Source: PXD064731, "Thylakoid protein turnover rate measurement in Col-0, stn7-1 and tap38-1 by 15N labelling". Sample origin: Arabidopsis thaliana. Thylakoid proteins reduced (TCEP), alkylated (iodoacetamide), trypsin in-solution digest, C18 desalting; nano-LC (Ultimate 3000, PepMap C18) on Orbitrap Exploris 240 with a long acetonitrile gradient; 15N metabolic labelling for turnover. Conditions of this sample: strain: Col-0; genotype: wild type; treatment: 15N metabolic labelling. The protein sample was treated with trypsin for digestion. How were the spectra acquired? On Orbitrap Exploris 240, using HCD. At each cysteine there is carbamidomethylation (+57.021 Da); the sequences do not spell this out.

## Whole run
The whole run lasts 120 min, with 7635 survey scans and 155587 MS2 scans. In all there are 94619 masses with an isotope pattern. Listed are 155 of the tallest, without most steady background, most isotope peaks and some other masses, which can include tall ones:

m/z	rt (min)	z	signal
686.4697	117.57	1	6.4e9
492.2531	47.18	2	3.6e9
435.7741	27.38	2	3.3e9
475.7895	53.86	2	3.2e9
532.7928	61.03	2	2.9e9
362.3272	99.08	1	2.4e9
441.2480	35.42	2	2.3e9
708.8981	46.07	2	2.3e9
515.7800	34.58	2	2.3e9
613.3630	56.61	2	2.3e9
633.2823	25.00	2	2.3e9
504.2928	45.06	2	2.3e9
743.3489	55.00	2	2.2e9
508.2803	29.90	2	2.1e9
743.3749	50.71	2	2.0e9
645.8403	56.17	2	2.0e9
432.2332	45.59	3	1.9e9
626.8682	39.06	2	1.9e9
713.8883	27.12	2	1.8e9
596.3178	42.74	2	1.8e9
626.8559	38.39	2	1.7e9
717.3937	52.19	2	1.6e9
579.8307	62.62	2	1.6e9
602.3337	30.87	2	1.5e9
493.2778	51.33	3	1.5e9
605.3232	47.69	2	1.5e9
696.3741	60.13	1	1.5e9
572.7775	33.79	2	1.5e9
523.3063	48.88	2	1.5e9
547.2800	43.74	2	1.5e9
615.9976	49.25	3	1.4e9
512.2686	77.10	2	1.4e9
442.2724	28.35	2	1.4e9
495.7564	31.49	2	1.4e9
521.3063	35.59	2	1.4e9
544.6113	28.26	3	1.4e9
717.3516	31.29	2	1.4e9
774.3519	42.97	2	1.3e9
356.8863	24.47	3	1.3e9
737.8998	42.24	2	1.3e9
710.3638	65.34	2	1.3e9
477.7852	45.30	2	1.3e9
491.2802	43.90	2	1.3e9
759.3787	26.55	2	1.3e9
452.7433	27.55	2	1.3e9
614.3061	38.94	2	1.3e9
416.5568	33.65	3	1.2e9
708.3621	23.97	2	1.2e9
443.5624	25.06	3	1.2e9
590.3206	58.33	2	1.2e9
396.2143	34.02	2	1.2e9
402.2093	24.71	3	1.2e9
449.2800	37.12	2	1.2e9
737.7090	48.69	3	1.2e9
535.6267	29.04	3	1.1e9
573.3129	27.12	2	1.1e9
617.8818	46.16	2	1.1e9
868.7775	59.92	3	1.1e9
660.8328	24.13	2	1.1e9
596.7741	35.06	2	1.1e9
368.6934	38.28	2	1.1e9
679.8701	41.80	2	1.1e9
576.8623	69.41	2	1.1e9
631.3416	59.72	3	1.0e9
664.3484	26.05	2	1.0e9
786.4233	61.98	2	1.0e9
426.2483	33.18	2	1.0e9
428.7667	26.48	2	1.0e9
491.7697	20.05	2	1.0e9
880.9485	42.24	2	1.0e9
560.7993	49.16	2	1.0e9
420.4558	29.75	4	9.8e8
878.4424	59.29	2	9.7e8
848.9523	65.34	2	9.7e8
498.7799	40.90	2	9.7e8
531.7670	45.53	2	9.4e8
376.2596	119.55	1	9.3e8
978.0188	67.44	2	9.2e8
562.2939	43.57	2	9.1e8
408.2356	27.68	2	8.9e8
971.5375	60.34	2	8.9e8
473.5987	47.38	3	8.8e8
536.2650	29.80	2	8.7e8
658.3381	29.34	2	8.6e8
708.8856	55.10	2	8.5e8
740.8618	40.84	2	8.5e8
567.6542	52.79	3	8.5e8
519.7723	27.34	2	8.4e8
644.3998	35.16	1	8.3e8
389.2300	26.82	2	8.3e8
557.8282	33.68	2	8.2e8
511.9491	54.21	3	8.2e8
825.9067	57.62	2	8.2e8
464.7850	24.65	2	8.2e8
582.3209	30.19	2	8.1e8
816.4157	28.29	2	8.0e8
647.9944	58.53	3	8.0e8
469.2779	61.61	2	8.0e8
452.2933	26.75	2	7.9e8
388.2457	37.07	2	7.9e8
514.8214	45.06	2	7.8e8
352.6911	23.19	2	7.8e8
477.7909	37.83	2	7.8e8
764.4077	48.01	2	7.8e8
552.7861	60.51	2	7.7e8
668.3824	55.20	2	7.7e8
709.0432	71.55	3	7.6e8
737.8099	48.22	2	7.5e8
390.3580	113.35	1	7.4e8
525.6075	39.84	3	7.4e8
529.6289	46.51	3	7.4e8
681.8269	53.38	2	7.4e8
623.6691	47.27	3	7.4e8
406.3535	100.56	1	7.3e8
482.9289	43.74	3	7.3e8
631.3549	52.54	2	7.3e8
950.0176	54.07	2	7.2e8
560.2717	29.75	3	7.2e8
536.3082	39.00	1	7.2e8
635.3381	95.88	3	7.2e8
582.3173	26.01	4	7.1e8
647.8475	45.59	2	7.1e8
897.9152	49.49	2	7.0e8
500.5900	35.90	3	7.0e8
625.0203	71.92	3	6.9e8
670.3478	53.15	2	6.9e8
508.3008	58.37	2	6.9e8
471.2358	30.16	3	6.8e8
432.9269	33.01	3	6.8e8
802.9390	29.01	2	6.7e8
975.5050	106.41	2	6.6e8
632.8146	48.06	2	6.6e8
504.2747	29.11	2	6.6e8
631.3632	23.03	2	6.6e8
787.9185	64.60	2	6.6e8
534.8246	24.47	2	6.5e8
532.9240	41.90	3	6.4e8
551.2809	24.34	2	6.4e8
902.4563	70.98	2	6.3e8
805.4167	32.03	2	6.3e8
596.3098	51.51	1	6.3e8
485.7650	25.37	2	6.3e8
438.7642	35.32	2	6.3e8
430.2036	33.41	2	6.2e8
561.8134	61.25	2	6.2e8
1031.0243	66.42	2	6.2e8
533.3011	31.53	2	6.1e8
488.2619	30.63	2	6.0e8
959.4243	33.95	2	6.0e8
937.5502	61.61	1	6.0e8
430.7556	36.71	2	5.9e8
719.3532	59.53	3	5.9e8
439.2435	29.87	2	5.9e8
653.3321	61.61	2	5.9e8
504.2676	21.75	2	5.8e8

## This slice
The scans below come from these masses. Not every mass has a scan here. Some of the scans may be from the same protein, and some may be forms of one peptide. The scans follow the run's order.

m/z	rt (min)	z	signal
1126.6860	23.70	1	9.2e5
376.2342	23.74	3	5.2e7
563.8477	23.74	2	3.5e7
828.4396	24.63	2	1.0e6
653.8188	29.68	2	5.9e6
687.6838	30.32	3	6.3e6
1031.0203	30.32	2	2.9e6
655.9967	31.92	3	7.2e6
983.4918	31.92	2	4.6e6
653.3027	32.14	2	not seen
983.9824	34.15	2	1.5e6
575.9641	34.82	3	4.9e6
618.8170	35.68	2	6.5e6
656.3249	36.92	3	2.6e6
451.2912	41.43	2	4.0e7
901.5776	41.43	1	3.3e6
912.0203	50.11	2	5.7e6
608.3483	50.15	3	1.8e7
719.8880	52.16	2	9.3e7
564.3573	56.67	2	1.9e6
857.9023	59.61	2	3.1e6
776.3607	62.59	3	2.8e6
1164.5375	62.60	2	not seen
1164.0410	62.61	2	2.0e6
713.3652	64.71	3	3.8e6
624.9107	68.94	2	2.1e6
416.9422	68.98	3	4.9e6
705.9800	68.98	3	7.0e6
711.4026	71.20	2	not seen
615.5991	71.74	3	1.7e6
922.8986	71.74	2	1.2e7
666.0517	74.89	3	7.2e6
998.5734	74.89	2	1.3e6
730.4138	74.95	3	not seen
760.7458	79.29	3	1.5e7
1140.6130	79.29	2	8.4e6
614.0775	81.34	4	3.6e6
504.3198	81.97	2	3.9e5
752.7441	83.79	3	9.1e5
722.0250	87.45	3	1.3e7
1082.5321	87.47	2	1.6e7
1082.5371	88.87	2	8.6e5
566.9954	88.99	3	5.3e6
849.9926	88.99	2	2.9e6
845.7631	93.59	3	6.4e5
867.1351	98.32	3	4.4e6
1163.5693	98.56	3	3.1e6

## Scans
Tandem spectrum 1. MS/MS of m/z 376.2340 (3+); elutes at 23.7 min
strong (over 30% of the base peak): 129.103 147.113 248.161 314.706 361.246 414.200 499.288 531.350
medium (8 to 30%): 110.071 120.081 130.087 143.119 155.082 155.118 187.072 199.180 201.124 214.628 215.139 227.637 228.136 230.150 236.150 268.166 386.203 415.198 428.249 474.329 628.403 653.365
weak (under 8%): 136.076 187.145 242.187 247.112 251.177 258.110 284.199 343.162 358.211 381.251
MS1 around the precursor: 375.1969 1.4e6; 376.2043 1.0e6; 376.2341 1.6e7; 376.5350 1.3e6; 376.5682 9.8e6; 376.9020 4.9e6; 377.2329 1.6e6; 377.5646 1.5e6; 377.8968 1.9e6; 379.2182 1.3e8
Fragment annotation: 147.113 y1 | 248.161 y2 | 361.246 y3 | 474.329 y4 | 531.350 y5 | 628.403 y6 | 314.706 y6 2+ | 242.187 b2 | 428.249 b4 | 214.628 b4 2+ | 499.288 b5 | 653.365 b7 | 129.103 y1-H2O | 130.087 y1-NH3 | 230.150 y2-H2O | 155.082 internal-PG | 187.072 internal-AD | 187.145 internal-IT-CO | 215.139 internal-IT | 258.110 internal-ADA | 268.166 internal-PGL | 284.199 internal-GLI | 381.251 internal-PGLI | 386.203 internal-KADA
Proposed peptide: LKADAPGLITK
Posterior probability: 99%

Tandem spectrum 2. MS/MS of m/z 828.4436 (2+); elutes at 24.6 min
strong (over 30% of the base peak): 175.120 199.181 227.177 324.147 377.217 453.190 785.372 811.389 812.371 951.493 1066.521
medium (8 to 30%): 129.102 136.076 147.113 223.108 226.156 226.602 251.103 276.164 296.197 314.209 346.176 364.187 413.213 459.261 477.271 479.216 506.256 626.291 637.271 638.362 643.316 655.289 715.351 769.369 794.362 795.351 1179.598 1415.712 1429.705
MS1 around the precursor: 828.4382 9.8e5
Fragment annotation: 147.113 y1 | 413.213 y3 | 638.362 y5 | 951.493 y8 | 1066.521 y9 | 1179.598 y10 | 1429.705 y12 | 715.351 y12 2+ | 227.177 b2 | 314.209 b3 | 477.271 b4 | 129.102 y1-H2O | 296.197 b3-H2O | 459.261 b4-H2O | 199.181 a2 | 346.176 internal-LSY-H2O | 364.187 internal-LSY | 479.216 internal-SYLD | 136.076 immonium Y
Proposed peptide: ILSYLDPSEPKHEK
Posterior probability: 99%

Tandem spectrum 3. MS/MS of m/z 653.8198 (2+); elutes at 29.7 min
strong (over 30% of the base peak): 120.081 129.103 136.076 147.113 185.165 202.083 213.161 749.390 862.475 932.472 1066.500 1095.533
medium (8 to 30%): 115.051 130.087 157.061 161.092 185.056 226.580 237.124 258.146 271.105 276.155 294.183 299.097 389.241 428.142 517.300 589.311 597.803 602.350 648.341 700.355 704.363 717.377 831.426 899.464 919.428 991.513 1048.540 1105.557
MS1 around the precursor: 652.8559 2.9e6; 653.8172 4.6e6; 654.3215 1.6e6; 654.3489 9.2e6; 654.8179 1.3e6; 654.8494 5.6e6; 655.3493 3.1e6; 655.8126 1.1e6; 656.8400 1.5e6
Fragment annotation: 147.113 y1 | 276.155 y2 | 389.241 y3 | 517.300 y5 | 648.341 y6 | 749.390 y7 | 862.475 y8 | 991.513 y9 | 1048.540 y10 | 1105.557 y11 | 202.083 b2 | 129.103 y1-H2O | 130.087 y1-NH3 | 258.146 y2-H2O | 185.056 b2-NH3 | 299.097 b4-NH3 | 428.142 b5-NH3
Proposed peptide: SNGGELTMGAIEK
Posterior probability: 99%

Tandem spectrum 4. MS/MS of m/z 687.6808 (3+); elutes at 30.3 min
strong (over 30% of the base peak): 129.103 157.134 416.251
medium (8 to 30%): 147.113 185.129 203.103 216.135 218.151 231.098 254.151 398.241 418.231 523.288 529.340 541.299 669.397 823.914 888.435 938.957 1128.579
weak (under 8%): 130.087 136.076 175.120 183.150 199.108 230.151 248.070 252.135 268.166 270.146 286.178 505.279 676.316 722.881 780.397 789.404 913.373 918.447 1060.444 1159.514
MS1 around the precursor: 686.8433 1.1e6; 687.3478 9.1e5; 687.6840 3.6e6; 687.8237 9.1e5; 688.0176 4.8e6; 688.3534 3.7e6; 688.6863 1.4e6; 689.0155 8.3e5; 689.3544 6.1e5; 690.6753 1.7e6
Fragment annotation: 147.113 y1 | 418.231 y4 | 676.316 y6 | 789.404 y7 | 918.447 y8 | 1128.579 y10 | 722.881 y13 2+ | 780.397 y14 2+ | 823.914 y15 2+ | 888.435 y16 2+ | 938.957 y17 2+ | 185.129 b2 | 286.178 b3 | 129.103 y1-H2O | 130.087 y1-NH3 | 216.135 y2-H2O | 268.166 b3-H2O | 157.134 a2 | 203.103 internal-TE-CO | 230.151 internal-TK | 231.098 internal-TE
Proposed peptide: ALTESDSTKPLEIEEPSSK
Posterior probability: 99%

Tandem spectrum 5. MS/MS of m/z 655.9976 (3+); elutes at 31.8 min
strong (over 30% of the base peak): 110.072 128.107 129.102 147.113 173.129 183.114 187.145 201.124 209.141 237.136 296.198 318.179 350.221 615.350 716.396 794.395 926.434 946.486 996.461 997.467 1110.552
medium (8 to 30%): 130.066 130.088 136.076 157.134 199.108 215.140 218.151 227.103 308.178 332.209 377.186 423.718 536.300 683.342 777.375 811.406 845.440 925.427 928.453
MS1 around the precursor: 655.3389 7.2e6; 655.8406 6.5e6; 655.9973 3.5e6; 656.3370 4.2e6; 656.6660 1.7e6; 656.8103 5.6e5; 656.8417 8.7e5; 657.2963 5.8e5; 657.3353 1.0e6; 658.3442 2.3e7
Fragment annotation: 147.113 y1 | 318.179 y3 | 615.350 y6 | 308.178 y6 2+ | 716.396 y7 | 845.440 y8 | 946.486 y9 | 237.136 b2 | 350.221 b3 | 536.300 b4 | 794.395 b7 | 129.102 y1-H2O | 130.088 y1-NH3 | 332.209 b3-H2O | 777.375 b7-NH3 | 209.141 a2 | 173.129 internal-TV-CO | 183.114 internal-TV-H2O | 199.108 internal-TP | 201.124 internal-TV | 227.103 internal-PE | 110.072 immonium H
Proposed peptide: HVLWSNGPETETPTVGNK
Posterior probability: 99%

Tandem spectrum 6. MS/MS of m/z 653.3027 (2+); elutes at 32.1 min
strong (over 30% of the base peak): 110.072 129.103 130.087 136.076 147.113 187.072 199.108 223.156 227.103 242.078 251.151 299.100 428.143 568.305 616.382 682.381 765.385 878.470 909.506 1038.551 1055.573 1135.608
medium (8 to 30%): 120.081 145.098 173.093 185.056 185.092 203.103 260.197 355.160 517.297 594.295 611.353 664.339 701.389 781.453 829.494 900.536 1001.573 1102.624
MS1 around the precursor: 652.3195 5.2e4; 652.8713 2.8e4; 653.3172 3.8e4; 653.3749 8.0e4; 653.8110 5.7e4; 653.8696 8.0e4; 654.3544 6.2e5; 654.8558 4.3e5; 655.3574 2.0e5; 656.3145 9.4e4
Fragment annotation: 147.113 y1 | 517.297 y5 | 664.339 y6 | 765.385 y7 | 878.470 y8 | 185.056 b2 | 242.078 b3 | 299.100 b4 | 428.143 b5 | 129.103 y1-H2O | 130.087 y1-NH3 | 701.389 y7-CH4SO
Proposed peptide: SN[-17.0265]GGELTM[+15.9949]GAIEK
Posterior probability: 70%

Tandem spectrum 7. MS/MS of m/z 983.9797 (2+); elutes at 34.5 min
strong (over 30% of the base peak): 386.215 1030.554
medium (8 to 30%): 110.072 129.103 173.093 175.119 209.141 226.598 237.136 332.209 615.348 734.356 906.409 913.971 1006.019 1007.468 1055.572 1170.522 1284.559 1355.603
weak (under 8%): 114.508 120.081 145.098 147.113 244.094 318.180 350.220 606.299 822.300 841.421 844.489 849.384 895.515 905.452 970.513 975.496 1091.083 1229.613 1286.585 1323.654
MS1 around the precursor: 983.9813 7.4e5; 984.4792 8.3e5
Against scan 5, this peptide measures about 0.97 Da heavier. Shared peaks include that scan's b2, b3, y1, y3 and y6.
Fragment annotation: 147.113 y1 | 318.180 y3 | 615.348 y6 | 1229.613 y12 | 237.136 b2 | 350.220 b3 | 129.103 y1-H2O | 606.299 y12-H2O 2+ | 332.209 b3-H2O | 209.141 a2 | 110.072 immonium H
Proposed peptide: HVLWSN[+0.9840]GPETETPTVGNK
Posterior probability: 75%

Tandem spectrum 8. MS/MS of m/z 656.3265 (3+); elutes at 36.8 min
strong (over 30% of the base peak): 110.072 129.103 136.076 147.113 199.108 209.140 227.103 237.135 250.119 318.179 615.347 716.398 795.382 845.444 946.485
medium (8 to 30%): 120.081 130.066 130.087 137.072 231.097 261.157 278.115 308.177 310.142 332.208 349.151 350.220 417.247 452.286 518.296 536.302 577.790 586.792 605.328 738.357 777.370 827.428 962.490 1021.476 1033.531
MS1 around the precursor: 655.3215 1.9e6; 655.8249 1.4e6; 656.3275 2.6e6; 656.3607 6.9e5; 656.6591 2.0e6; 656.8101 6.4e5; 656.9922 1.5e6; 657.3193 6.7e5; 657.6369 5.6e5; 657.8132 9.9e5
Compared with scan 5, the neutral mass is about 0.99 Da heavier. The peaks in common include that scan's b4, y1, y3, y6, y6 2+, y7, y8 and y9. Moved by the same mass: that scan's b7 to 795.382.
Fragment annotation: 147.113 y1 | 261.157 y2 | 318.179 y3 | 417.247 y4 | 518.296 y5 | 615.347 y6 | 308.177 y6 2+ | 716.398 y7 | 845.444 y8 | 946.485 y9 | 586.792 y11 2+ | 237.135 b2 | 350.220 b3 | 536.302 b4 | 738.357 b6 | 795.382 b7 | 1021.476 b9 | 129.103 y1-H2O | 130.087 y1-NH3 | 827.428 y8-H2O | 577.790 y11-H2O 2+ | 332.208 b3-H2O | 777.370 b7-H2O | 209.140 a2 | 199.108 internal-TP | 227.103 internal-PE | 231.097 internal-ET | 110.072 immonium H
Proposed peptide: HVLWSN[+0.9840]GPETETPTVGNK
Posterior probability: 99%

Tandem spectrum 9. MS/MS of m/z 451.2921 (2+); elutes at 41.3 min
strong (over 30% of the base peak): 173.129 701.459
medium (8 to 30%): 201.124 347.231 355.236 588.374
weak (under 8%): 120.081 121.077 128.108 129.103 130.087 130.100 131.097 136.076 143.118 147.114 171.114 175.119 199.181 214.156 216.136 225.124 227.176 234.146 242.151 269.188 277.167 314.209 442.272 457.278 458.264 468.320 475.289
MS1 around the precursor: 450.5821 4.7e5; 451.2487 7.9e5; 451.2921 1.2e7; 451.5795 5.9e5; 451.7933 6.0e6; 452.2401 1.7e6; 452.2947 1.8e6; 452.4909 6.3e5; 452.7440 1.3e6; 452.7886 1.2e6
Fragment annotation: 147.114 y1 | 234.146 y2 | 347.231 y3 | 475.289 y4 | 588.374 y5 | 701.459 y6 | 201.124 b2 | 314.209 b3 | 129.103 y1-H2O | 130.087 y1-NH3 | 216.136 y2-H2O | 457.278 y4-H2O | 458.264 y4-NH3 | 173.129 a2 | 199.181 internal-LL-CO | 214.156 internal-LQ-CO | 227.176 internal-LL | 242.151 internal-LQ | 355.236 internal-LLQ | 468.320 internal-LLLQ
Proposed peptide: SLLLQLSK
Posterior probability: 99%

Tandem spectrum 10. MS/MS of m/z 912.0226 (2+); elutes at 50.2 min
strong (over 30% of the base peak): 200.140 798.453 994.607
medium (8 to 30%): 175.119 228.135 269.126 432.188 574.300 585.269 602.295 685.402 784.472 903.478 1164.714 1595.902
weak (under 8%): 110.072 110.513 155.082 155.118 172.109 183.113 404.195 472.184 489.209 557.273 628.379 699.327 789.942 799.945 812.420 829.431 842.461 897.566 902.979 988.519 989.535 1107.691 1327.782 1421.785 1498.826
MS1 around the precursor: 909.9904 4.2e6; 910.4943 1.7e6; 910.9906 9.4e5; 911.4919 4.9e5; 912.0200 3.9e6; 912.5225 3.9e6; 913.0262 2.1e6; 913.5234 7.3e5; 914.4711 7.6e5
Fragment annotation: 175.119 y1 | 628.379 y5 | 685.402 y6 | 784.472 y7 | 994.607 y9 | 1107.691 y10 | 1164.714 y11 | 1327.782 y12 | 1595.902 y15 | 798.453 y15 2+ | 228.135 b2 | 829.431 b8 | 789.942 y15-NH3 2+ | 200.140 a2 | 155.082 internal-PG | 269.126 internal-PGN | 432.188 internal-PGNY | 489.209 internal-PGNYG | 602.295 internal-PGNYGL
Proposed peptide: NIPGNYGLPIVGPIKDR
Posterior probability: 99%

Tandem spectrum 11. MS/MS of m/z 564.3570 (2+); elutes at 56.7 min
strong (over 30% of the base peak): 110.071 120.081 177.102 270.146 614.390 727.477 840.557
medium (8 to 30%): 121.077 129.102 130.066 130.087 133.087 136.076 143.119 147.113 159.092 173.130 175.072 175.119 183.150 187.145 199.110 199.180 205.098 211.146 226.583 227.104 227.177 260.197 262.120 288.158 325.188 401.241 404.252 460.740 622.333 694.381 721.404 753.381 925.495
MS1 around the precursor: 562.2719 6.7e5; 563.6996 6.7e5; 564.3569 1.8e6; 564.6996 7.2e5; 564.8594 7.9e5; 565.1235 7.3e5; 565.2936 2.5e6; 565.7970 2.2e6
Fragment annotation: 147.113 y1 | 260.197 y2 | 404.252 y4 | 614.390 y6 | 727.477 y7 | 840.557 y8 | 175.072 b2 | 288.158 b3 | 401.241 b4 | 129.102 y1-H2O | 130.087 y1-NH3 | 270.146 b3-H2O
Proposed peptide: SSIILPLSGLK
Posterior probability: 99%
Probably co-isolated: GFGFVNFVSR [z=2] - 175.119 y1 | 205.098 b2 | 262.120 b3 | 622.333 y5 | 721.404 y6 | 925.495 y8

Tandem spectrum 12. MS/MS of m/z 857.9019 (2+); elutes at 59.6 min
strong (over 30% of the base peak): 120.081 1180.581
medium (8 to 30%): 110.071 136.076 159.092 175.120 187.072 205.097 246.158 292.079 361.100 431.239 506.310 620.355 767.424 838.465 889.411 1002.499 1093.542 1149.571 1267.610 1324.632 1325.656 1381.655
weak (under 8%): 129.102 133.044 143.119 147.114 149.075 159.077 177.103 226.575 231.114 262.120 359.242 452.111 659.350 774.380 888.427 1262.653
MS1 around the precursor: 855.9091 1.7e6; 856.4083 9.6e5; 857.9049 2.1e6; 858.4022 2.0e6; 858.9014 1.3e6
Fragment annotation: 175.120 y1 | 246.158 y2 | 359.242 y3 | 506.310 y4 | 620.355 y5 | 767.424 y6 | 838.465 y7 | 1093.542 y10 | 1180.581 y11 | 1267.610 y12 | 1324.632 y13 | 1381.655 y14 | 187.072 b2 | 159.077 a2 | 177.103 internal-FG-CO | 205.097 internal-FG | 262.120 internal-FN | 120.081 immonium F
Proposed peptide: ADFGGSSD[-18.0106]GTAFNFLAR
Posterior probability: 65%
Other contenders: ADFGGSSDGT[-18.0106]AFNFLAR (20%)
The site of the modification is ambiguous.

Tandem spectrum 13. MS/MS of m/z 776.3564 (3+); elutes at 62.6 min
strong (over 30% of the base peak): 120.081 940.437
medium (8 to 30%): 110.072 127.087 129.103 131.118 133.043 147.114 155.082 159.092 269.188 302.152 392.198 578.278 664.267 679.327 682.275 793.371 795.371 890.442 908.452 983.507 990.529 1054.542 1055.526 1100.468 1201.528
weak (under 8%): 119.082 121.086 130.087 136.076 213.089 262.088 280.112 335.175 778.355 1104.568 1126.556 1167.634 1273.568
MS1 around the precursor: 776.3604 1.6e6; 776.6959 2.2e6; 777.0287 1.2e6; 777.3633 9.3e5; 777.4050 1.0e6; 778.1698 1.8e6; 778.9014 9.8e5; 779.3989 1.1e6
Fragment annotation: 147.114 y1 | 335.175 y3 | 392.198 y4 | 578.278 y5 | 679.327 y6 | 793.371 y7 | 940.437 y8 | 1100.468 y9 | 1201.528 y10 | 682.275 b6 | 795.371 b7 | 908.452 b8 | 1055.526 b9 | 1126.556 b10 | 129.103 y1-H2O | 130.087 y1-NH3 | 664.267 b6-H2O | 890.442 b8-H2O | 262.088 internal-TC | 110.072 immonium H | 120.081 immonium F | 133.043 immonium C(cam) | 159.092 immonium W | 121.086 immonium F isotope
Proposed peptide: EEATHNLLFATCFNTWGGMK
Posterior probability: 99%

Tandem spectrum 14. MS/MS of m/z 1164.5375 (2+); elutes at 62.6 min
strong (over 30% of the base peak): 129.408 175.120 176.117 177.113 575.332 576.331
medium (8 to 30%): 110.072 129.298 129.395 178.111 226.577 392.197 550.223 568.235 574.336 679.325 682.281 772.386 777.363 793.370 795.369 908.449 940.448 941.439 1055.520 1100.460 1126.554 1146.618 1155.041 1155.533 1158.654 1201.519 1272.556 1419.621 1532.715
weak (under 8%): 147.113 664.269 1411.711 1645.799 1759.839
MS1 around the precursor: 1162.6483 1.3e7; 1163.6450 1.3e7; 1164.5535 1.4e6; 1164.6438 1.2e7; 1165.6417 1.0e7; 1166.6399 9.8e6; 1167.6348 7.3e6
Fragment annotation: 147.113 y1 | 392.197 y4 | 679.325 y6 | 793.370 y7 | 940.448 y8 | 1100.460 y9 | 1201.519 y10 | 1272.556 y11 | 1419.621 y12 | 1532.715 y13 | 1645.799 y14 | 1759.839 y15 | 568.235 b5 | 682.281 b6 | 795.369 b7 | 908.449 b8 | 1055.520 b9 | 1126.554 b10 | 550.223 b5-H2O | 664.269 b6-H2O | 777.363 b7-H2O | 1155.041 prec-H2O 2+ | 1155.533 prec-NH3 2+ | 110.072 immonium H
Proposed peptide: EEATHNLLFATCFNTWGGMK picked at isotope +1
Posterior probability: 99%

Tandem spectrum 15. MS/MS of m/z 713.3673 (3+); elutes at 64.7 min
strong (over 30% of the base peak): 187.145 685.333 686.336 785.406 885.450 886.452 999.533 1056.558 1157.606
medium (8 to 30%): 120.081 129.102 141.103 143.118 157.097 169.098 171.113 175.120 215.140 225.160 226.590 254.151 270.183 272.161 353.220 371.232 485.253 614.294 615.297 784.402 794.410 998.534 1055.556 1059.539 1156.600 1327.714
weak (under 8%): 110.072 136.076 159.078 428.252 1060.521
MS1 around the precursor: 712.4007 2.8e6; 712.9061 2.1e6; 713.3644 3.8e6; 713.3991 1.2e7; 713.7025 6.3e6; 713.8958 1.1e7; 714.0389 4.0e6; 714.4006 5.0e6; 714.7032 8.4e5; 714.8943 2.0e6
Fragment annotation: 1157.606 y10 | 169.098 b2 | 129.102 y1-H2O | 485.253 y4-NH3 | 614.294 y5-NH3 | 141.103 a2 | 110.072 immonium H | 120.081 immonium F
Proposed peptide: APLDLPDSATVADLQEAFHK
Posterior probability: 60%

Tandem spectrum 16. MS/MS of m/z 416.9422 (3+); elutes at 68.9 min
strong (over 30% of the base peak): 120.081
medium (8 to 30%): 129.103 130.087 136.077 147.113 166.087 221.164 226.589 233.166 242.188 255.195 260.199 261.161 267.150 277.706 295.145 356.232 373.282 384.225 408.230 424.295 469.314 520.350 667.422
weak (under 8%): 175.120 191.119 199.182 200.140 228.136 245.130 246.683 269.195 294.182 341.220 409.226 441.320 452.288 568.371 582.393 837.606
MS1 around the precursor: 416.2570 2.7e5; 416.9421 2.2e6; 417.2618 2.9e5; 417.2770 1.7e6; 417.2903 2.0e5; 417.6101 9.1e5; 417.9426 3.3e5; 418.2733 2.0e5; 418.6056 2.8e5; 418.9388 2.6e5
Fragment annotation: 147.113 y1 | 260.199 y2 | 373.282 y3 | 520.350 y4 | 667.422 y5 | 568.371 y9 2+ | 242.188 b2 | 356.232 b3 | 469.314 b4 | 582.393 b5 | 129.103 y1-H2O | 130.087 y1-NH3 | 452.288 b4-NH3 | 441.320 a4 | 200.140 internal-NL-CO | 228.136 internal-NL | 233.166 internal-LF-CO | 261.161 internal-LF | 267.150 internal-FF-CO | 295.145 internal-FF | 341.220 internal-NLL | 408.230 internal-LFF | 120.081 immonium F
Proposed peptide: LKNLLFFLLK
Posterior probability: 99%

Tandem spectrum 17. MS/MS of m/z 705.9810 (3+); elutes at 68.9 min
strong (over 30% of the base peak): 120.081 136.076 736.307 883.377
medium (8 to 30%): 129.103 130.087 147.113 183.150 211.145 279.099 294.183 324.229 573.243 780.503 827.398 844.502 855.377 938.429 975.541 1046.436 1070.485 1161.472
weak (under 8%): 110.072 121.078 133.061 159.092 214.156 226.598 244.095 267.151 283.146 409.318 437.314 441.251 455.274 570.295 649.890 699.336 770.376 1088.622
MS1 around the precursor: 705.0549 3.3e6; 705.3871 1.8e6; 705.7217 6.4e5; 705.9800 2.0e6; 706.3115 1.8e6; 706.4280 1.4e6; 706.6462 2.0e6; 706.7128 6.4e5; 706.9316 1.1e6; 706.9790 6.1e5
Fragment annotation: 147.113 y1 | 294.183 y2 | 441.251 y3 | 570.295 y4 | 699.336 y5 | 770.376 y6 | 827.398 y7 | 1070.485 y9 | 573.243 b4 | 736.307 b5 | 883.377 b6 | 1046.436 b7 | 1161.472 b8 | 129.103 y1-H2O | 130.087 y1-NH3 | 938.429 y8-NH3 | 855.377 a6 | 244.095 internal-DQ | 279.099 internal-DY | 120.081 immonium F | 136.076 immonium Y | 159.092 immonium W
Proposed peptide: DRWDYFYDQGAEEFFK
Posterior probability: 99%

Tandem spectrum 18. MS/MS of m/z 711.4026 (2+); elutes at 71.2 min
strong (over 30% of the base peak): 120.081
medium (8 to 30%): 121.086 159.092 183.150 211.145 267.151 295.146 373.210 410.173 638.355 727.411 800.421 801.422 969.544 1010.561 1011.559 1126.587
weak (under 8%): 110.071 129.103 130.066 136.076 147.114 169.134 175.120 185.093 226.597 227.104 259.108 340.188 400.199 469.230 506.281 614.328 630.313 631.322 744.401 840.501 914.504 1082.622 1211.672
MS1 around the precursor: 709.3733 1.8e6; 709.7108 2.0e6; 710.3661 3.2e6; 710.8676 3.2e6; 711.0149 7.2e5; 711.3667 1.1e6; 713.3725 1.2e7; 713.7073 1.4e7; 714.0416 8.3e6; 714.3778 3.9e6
Fragment annotation: 175.120 y1 | 400.199 y4 | 614.328 y6 | 727.411 y7 | 840.501 y8 | 969.544 y9 | 1082.622 y10 | 1211.672 y11 | 211.145 b2 | 340.188 b3 | 183.150 a2
Proposed peptide: LPELEILLTD[-18.0106]GAR
Posterior probability: 70%
Other contenders: LPELEILLT[-18.0106]DGAR (15%)
The site of the modification is ambiguous.

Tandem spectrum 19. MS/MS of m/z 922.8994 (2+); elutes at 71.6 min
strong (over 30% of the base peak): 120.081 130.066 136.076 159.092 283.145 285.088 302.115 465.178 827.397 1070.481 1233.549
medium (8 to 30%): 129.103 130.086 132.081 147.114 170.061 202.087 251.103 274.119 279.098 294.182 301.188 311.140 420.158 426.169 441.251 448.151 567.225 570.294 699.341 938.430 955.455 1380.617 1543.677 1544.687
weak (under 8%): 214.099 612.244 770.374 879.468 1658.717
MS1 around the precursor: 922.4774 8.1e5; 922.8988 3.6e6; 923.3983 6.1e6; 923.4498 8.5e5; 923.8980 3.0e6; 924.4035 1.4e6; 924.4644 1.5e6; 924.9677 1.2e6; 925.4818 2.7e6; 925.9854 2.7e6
Compared with scan 17, the neutral mass is about 271.14 Da lighter. The peaks in common include that scan's y1, y2, y3, y4, y5, y6, y7 and y9. Shifted by that mass: that scan's b4 to 302.115 (b2 here), b5 to 465.178 (b3 here), b6 to 612.244 (b4 here).
Fragment annotation: 147.114 y1 | 294.182 y2 | 441.251 y3 | 570.294 y4 | 699.341 y5 | 770.374 y6 | 827.397 y7 | 955.455 y8 | 1070.481 y9 | 1233.549 y10 | 1380.617 y11 | 1543.677 y12 | 1658.717 y13 | 302.115 b2 | 465.178 b3 | 612.244 b4 | 129.103 y1-H2O | 130.086 y1-NH3 | 938.430 y8-NH3 | 274.119 a2 | 251.103 internal-DY-CO | 279.098 internal-DY | 283.145 internal-YF-CO | 311.140 internal-YF | 426.169 internal-DYF | 120.081 immonium F | 136.076 immonium Y | 159.092 immonium W | 1544.687 y12 isotope
Proposed peptide: WDYFYDQGAEEFFK
Posterior probability: 99%

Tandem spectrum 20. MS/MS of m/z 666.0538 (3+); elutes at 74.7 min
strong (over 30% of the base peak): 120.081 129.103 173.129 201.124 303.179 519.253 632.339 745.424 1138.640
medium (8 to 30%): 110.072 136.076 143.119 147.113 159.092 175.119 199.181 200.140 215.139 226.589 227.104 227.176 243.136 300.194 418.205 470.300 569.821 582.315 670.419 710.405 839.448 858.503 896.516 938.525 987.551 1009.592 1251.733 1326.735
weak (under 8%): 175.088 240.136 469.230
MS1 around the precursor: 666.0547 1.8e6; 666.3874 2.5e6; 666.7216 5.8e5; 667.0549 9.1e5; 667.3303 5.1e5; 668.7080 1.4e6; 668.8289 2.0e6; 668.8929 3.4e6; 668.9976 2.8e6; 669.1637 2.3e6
Fragment annotation: 175.119 y1 | 303.179 y3 | 418.205 y4 | 519.253 y5 | 632.339 y6 | 745.424 y7 | 858.503 y8 | 987.551 y9 | 1326.735 y12 | 201.124 b2 | 300.194 b3 | 670.419 b6 | 896.516 b8 | 1009.592 b9 | 1138.640 b10 | 569.821 b10 2+ | 1251.733 b11 | 173.129 a2 | 199.181 internal-IL-CO | 215.139 internal-LT | 227.104 internal-PE | 227.176 internal-IL | 243.136 internal-EL | 469.230 internal-PELE | 470.300 internal-LVEK | 582.315 internal-PELEI
Proposed peptide: SLVEKLPELEILLTDGAR
Posterior probability: 99%

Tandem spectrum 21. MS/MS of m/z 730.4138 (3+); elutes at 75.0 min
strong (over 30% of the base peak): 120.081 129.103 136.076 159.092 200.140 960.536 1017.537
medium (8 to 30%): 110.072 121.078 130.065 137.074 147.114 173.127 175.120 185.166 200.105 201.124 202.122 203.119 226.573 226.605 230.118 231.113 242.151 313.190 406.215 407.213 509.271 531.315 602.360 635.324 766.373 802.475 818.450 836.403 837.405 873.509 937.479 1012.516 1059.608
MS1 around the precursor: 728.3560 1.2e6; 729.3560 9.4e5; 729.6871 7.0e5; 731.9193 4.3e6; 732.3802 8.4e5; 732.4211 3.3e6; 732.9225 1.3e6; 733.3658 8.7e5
Fragment annotation: 147.114 y1 | 531.315 y5 | 602.360 y6 | 802.475 y8 | 873.509 y9 | 960.536 y10 | 1059.608 y11 | 818.450 b7 | 1017.537 b9 | 509.271 b9 2+ | 129.103 y1-H2O | 231.113 b2-H2O | 173.127 internal-SI-CO | 200.105 internal-AQ | 201.124 internal-SI | 242.151 internal-QI | 313.190 internal-AQI | 120.081 immonium F
Proposed peptide: FTNKDIVAQIVSASIAGDIVK
Posterior probability: 90%

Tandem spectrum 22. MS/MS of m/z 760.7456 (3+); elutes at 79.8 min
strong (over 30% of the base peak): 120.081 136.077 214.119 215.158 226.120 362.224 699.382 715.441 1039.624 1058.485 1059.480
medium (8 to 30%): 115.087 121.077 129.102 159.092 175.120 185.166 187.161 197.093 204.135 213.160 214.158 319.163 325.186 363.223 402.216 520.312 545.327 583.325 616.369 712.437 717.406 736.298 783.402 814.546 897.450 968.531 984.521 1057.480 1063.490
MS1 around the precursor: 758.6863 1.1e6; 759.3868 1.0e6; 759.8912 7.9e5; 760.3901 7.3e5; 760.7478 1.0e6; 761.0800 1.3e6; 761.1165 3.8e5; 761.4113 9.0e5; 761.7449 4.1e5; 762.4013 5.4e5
Fragment annotation: 204.135 y2 | 319.163 y3 | 545.327 y5 | 616.369 y6 | 715.441 y7 | 1039.624 y10 | 520.312 y10 2+ | 968.531 y19 2+ | 214.119 b2 | 129.102 y1-H2O | 197.093 b2-NH3 | 226.120 internal-PGA | 325.186 internal-PQV | 583.325 internal-PPGAFI | 120.081 immonium F
Proposed peptide: VNMPPGAFIAENPQVVALLDGK
Posterior probability: 90%

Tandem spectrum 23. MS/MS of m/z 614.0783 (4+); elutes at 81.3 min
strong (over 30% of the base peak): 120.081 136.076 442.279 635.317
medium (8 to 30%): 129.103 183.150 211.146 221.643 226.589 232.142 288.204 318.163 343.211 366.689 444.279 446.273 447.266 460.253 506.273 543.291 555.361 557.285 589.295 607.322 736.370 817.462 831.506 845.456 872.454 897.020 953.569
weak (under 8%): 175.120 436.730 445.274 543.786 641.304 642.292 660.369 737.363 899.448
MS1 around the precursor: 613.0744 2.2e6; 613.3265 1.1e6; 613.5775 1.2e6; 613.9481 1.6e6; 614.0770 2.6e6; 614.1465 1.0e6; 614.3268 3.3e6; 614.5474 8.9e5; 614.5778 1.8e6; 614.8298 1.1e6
Fragment annotation: none made
Proposed peptide: unknown

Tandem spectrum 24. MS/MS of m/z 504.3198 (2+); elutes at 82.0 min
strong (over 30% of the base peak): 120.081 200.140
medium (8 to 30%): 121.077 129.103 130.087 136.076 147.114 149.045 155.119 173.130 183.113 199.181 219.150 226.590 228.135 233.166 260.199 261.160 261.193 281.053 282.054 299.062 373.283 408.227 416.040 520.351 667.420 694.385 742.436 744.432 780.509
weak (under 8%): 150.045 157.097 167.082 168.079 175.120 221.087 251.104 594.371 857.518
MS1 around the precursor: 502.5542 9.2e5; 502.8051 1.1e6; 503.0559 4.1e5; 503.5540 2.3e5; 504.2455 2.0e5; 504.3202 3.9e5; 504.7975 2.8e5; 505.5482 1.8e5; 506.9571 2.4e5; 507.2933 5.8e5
Relative to scan 16, this peptide measures about 241.18 Da lighter. The peaks in common include scan 16's y1, y2, y3, y4 and y5. Moved by the same mass: scan 16's b4 to 228.135 (b2 here).
Fragment annotation: 147.114 y1 | 260.199 y2 | 373.283 y3 | 520.351 y4 | 667.420 y5 | 780.509 y6 | 228.135 b2 | 129.103 y1-H2O | 130.087 y1-NH3 | 200.140 a2 | 233.166 internal-LF-CO | 261.160 internal-LF | 408.227 internal-LFF | 120.081 immonium F
Proposed peptide: NLLFFLLK
Posterior probability: 99%

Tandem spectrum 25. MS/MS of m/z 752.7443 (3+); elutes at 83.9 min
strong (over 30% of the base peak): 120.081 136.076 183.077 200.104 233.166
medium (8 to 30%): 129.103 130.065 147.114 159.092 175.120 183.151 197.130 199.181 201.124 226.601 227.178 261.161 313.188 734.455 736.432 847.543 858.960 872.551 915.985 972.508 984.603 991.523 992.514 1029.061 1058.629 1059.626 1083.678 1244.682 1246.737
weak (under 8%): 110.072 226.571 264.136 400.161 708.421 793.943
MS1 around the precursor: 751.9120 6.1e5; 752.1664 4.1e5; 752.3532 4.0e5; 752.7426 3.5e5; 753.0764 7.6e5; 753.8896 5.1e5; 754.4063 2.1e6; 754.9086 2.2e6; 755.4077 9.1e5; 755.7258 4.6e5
Fragment annotation: 175.120 y1 | 734.455 y6 | 847.543 y7 | 984.603 y8 | 1083.678 y9 | 1246.737 y10 | 736.432 y13 2+ | 793.943 y14 2+ | 1029.061 y18 2+ | 200.104 b2 | 313.188 b3 | 183.077 b2-NH3 | 199.181 internal-LL-CO | 201.124 internal-SI | 227.178 internal-LL | 233.166 internal-LF-CO | 261.161 internal-LF | 110.072 immonium H | 120.081 immonium F | 136.076 immonium Y
Proposed peptide: AQLLDEDGPAYVHLFVSILR
Posterior probability: 99%

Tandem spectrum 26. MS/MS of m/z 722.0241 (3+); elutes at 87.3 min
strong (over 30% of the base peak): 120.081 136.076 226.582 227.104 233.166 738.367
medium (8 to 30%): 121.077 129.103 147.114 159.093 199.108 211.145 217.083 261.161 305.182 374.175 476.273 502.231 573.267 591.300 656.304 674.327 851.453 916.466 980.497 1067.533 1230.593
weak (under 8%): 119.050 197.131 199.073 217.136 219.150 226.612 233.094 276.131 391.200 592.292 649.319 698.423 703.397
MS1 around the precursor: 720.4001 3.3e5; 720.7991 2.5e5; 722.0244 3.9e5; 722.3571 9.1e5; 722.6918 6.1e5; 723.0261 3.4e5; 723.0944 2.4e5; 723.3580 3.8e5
Fragment annotation: 147.114 y1 | 476.273 y4 | 591.300 y5 | 738.367 y6 | 851.453 y7 | 980.497 y8 | 1067.533 y9 | 1230.593 y10 | 261.161 b2 | 129.103 y1-H2O | 916.466 b8-H2O | 233.166 a2 | 199.073 internal-SE-H2O | 199.108 internal-PE-CO | 217.083 internal-SE | 227.104 internal-PE | 374.175 internal-FPE | 502.231 internal-PEFQ | 573.267 internal-PEFQA | 120.081 immonium F | 136.076 immonium Y
Proposed peptide: IFPEFQATYSELFDSLEK
Posterior probability: 99%

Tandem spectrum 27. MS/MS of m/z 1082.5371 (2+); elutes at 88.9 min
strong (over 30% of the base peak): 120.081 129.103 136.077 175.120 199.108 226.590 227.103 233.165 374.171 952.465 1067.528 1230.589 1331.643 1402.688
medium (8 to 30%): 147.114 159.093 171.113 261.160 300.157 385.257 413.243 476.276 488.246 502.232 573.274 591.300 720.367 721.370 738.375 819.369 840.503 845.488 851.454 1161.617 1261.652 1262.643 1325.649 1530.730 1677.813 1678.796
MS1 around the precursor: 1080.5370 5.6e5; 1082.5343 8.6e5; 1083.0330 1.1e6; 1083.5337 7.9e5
Same neutral mass as scan 26, in a different charge state, but 2 min later. Recurring here: scan 26's b2, y1, y4, y5, y6, y7, y9 and y10.
Fragment annotation: 147.114 y1 | 476.276 y4 | 591.300 y5 | 738.375 y6 | 851.454 y7 | 1067.528 y9 | 1230.589 y10 | 1331.643 y11 | 1402.688 y12 | 1530.730 y13 | 1677.813 y14 | 952.465 y16 2+ | 261.160 b2 | 129.103 y1-H2O | 720.367 y6-H2O | 233.165 a2 | 199.108 internal-PE-CO | 227.103 internal-PE | 374.171 internal-FPE | 502.232 internal-PEFQ | 573.274 internal-PEFQA | 120.081 immonium F | 136.077 immonium Y
Proposed peptide: IFPEFQATYSELFDSLEK
Posterior probability: 99%

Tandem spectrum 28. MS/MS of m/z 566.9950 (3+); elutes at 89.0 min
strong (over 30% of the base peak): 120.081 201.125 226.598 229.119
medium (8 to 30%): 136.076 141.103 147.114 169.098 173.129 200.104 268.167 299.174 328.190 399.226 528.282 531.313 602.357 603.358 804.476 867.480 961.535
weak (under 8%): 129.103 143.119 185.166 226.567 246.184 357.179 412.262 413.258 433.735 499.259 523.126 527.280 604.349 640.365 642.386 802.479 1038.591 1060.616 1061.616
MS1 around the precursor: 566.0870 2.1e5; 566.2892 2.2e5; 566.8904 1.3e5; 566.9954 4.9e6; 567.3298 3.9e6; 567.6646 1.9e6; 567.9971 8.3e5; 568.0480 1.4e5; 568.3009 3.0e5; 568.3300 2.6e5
Against scan 21, the neutral mass is about 490.26 Da lighter. Shared peaks include that scan's y1, y5, y6 and y8. Moved by the same mass: that scan's b7 to 328.190 (b3 here), b9 to 527.280 (b5 here).
Fragment annotation: 147.114 y1 | 246.184 y2 | 531.313 y5 | 602.357 y6 | 802.479 y8 | 229.119 b2 | 328.190 b3 | 399.226 b4 | 527.280 b5 | 640.365 b6 | 129.103 y1-H2O | 201.125 a2 | 299.174 internal-VAQ | 357.179 internal-IAGD
Proposed peptide: DIVAQIVSASIAGDIVK
Posterior probability: 99%

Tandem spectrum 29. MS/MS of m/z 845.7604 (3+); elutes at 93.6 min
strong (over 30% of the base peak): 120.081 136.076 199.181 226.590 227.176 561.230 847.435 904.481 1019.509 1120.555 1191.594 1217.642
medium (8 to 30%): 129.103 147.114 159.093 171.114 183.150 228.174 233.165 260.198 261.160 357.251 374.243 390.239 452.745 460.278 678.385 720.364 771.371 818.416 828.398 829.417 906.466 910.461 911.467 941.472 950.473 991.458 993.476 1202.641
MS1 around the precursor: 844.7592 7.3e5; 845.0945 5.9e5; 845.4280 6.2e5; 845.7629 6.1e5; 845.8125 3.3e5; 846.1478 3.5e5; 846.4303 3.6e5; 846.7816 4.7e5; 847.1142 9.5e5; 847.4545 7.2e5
Fragment annotation: none made
Proposed peptide: none found

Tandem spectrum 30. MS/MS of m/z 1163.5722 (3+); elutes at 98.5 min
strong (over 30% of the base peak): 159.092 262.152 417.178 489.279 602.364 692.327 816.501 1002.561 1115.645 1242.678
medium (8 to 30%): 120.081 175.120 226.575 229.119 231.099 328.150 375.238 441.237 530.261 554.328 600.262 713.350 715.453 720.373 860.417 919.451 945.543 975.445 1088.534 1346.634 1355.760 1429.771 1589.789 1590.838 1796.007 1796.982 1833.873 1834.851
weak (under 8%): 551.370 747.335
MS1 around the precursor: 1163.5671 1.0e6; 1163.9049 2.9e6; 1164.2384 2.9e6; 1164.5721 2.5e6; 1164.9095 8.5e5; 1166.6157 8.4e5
Fragment annotation: 175.120 y1 | 262.152 y2 | 375.238 y3 | 489.279 y4 | 602.364 y5 | 715.453 y6 | 816.501 y7 | 945.543 y8 | 1002.561 y9 | 1115.645 y10 | 1429.771 y13 | 1589.789 y14 | 1833.873 y16 | 229.119 b2 | 713.350 b7 | 860.417 b8 | 975.445 b9 | 1088.534 b10 | 1346.634 b13 | 231.099 internal-ET | 120.081 immonium F
Proposed peptide: LDLNDAAFDLSNGPVIDECGQELGETLLNLSR
Posterior probability: 99%

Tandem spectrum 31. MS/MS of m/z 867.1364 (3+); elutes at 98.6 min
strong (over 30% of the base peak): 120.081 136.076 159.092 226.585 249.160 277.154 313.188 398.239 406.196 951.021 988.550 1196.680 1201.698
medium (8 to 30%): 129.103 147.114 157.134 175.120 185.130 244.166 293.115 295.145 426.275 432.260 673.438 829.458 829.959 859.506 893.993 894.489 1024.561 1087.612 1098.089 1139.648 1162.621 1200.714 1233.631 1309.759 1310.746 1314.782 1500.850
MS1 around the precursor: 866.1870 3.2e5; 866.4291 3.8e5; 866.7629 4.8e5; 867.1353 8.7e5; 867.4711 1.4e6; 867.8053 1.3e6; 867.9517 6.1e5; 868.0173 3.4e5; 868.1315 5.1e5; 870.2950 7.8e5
Fragment annotation: 175.120 y1 | 432.260 y4 | 673.438 y6 | 859.506 y8 | 988.550 y9 | 1087.612 y10 | 1200.714 y11 | 829.458 y16 2+ | 893.993 y17 2+ | 277.154 b2 | 406.196 b3 | 249.160 a2 | 293.115 internal-YE | 295.145 internal-FF | 120.081 immonium F | 136.076 immonium Y | 829.959 y16 2+ isotope
Proposed peptide: LYEFFLESAGEILVEADKLGISR
Posterior probability: 99%
Probably co-isolated: IAQIIGPVLDVAFPPGK [z=2] - 147.114 y1 | 185.130 b2 | 313.188 b3 | 398.239 y4 | 426.275 b4 | 1139.648 y11 | 1196.680 y12 | 1309.759 y13

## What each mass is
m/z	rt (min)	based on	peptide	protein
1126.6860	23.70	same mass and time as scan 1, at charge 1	LKADAPGLITK	CYP74A
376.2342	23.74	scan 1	LKADAPGLITK	CYP74A
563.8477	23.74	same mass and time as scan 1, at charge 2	LKADAPGLITK	CYP74A
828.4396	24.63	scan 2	ILSYLDPSEPKHEK	CYP74A
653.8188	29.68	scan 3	SNGGELTMGAIEK	CYP74A
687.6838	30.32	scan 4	ALTESDSTKPLEIEEPSSK	MNJ8.18
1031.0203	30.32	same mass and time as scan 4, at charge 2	ALTESDSTKPLEIEEPSSK	MNJ8.18
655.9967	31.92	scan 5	HVLWSNGPETETPTVGNK	CYP74A
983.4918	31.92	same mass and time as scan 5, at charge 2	HVLWSNGPETETPTVGNK	CYP74A
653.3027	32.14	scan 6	SN[-17.0265]GGELTM[+15.9949]GAIEK (uncertain)	CYP74A, if the peptide is right
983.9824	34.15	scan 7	HVLWSN[+0.9840]GPETETPTVGNK (uncertain)	CYP74A, if the peptide is right
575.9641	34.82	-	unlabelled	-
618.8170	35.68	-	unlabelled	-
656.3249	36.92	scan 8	HVLWSN[+0.9840]GPETETPTVGNK	CYP74A
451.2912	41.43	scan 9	SLLLQLSK	MNJ8.18
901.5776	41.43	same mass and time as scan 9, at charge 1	SLLLQLSK	MNJ8.18
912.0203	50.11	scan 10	NIPGNYGLPIVGPIKDR	CYP74A
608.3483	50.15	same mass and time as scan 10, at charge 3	NIPGNYGLPIVGPIKDR	CYP74A
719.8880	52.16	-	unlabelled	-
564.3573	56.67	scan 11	SSIILPLSGLK	PURA1
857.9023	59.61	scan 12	ADFGGSSD[-18.0106]GTAFNFLAR (site uncertain)	CYP74A
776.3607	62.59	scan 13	EEATHNLLFATCFNTWGGMK	CYP74A
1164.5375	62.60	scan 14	EEATHNLLFATCFNTWGGMK picked at isotope +1	CYP74A
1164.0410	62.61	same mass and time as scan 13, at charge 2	EEATHNLLFATCFNTWGGMK	CYP74A
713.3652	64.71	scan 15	APLDLPDSATVADLQEAFHK (uncertain)	ECR, if the peptide is right
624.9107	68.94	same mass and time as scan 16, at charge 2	LKNLLFFLLK	CYP74A
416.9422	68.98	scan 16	LKNLLFFLLK	CYP74A
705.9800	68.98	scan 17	DRWDYFYDQGAEEFFK	CYP74A
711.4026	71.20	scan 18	LPELEILLTD[-18.0106]GAR (site uncertain)	MNJ8.18
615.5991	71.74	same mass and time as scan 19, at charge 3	WDYFYDQGAEEFFK	CYP74A
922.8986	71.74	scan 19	WDYFYDQGAEEFFK	CYP74A
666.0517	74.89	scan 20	SLVEKLPELEILLTDGAR	MNJ8.18
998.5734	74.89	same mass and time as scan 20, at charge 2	SLVEKLPELEILLTDGAR	MNJ8.18
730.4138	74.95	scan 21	FTNKDIVAQIVSASIAGDIVK	RPL5A (or a close relative)
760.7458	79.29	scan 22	VNMPPGAFIAENPQVVALLDGK	CYP74A
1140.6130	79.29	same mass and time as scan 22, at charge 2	VNMPPGAFIAENPQVVALLDGK	CYP74A
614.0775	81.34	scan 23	unlabelled	-
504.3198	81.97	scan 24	NLLFFLLK	CYP74A
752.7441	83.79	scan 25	AQLLDEDGPAYVHLFVSILR	VHA-H
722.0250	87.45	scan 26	IFPEFQATYSELFDSLEK	CYP74A
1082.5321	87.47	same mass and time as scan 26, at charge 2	IFPEFQATYSELFDSLEK	CYP74A
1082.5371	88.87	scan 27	IFPEFQATYSELFDSLEK	CYP74A
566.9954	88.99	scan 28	DIVAQIVSASIAGDIVK	RPL5A (or a close relative)
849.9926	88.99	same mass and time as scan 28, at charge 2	DIVAQIVSASIAGDIVK	RPL5A (or a close relative)
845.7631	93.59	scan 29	unlabelled	-
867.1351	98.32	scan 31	LYEFFLESAGEILVEADKLGISR	CYP74A
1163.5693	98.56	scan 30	LDLNDAAFDLSNGPVIDECGQELGETLLNLSR	MNJ8.18

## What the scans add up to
- Scans 1, 2, 3, 5, 8, 10, 12, 13, 14, 16, 17, 19, 22, 24, 26, 27 and 31: 14 peptides of Allene oxide synthase, chloroplastic (CYP74A, Q96242). These scans cover residues 56-86, 99-120, 153-176, 182-199, 207-223, 235-245, 285-327, 358-370 and 452-469 of its 518 residues. Scans 6 and 7 may belong here too.
- Scans 4, 9, 18, 20 and 30: 5 peptides of AT5g37360/MNJ8_150 (MNJ8.18, Q93Z11). These scans cover residues 55-81, 99-130 and 142-159 of its 309 residues.
- Scans 21 and 28: 2 peptides of Large ribosomal subunit protein uL18z (RPL5A, Q8LBI1). These scans cover residues 55-75 of its 301 residues. Each could also come from a close relative.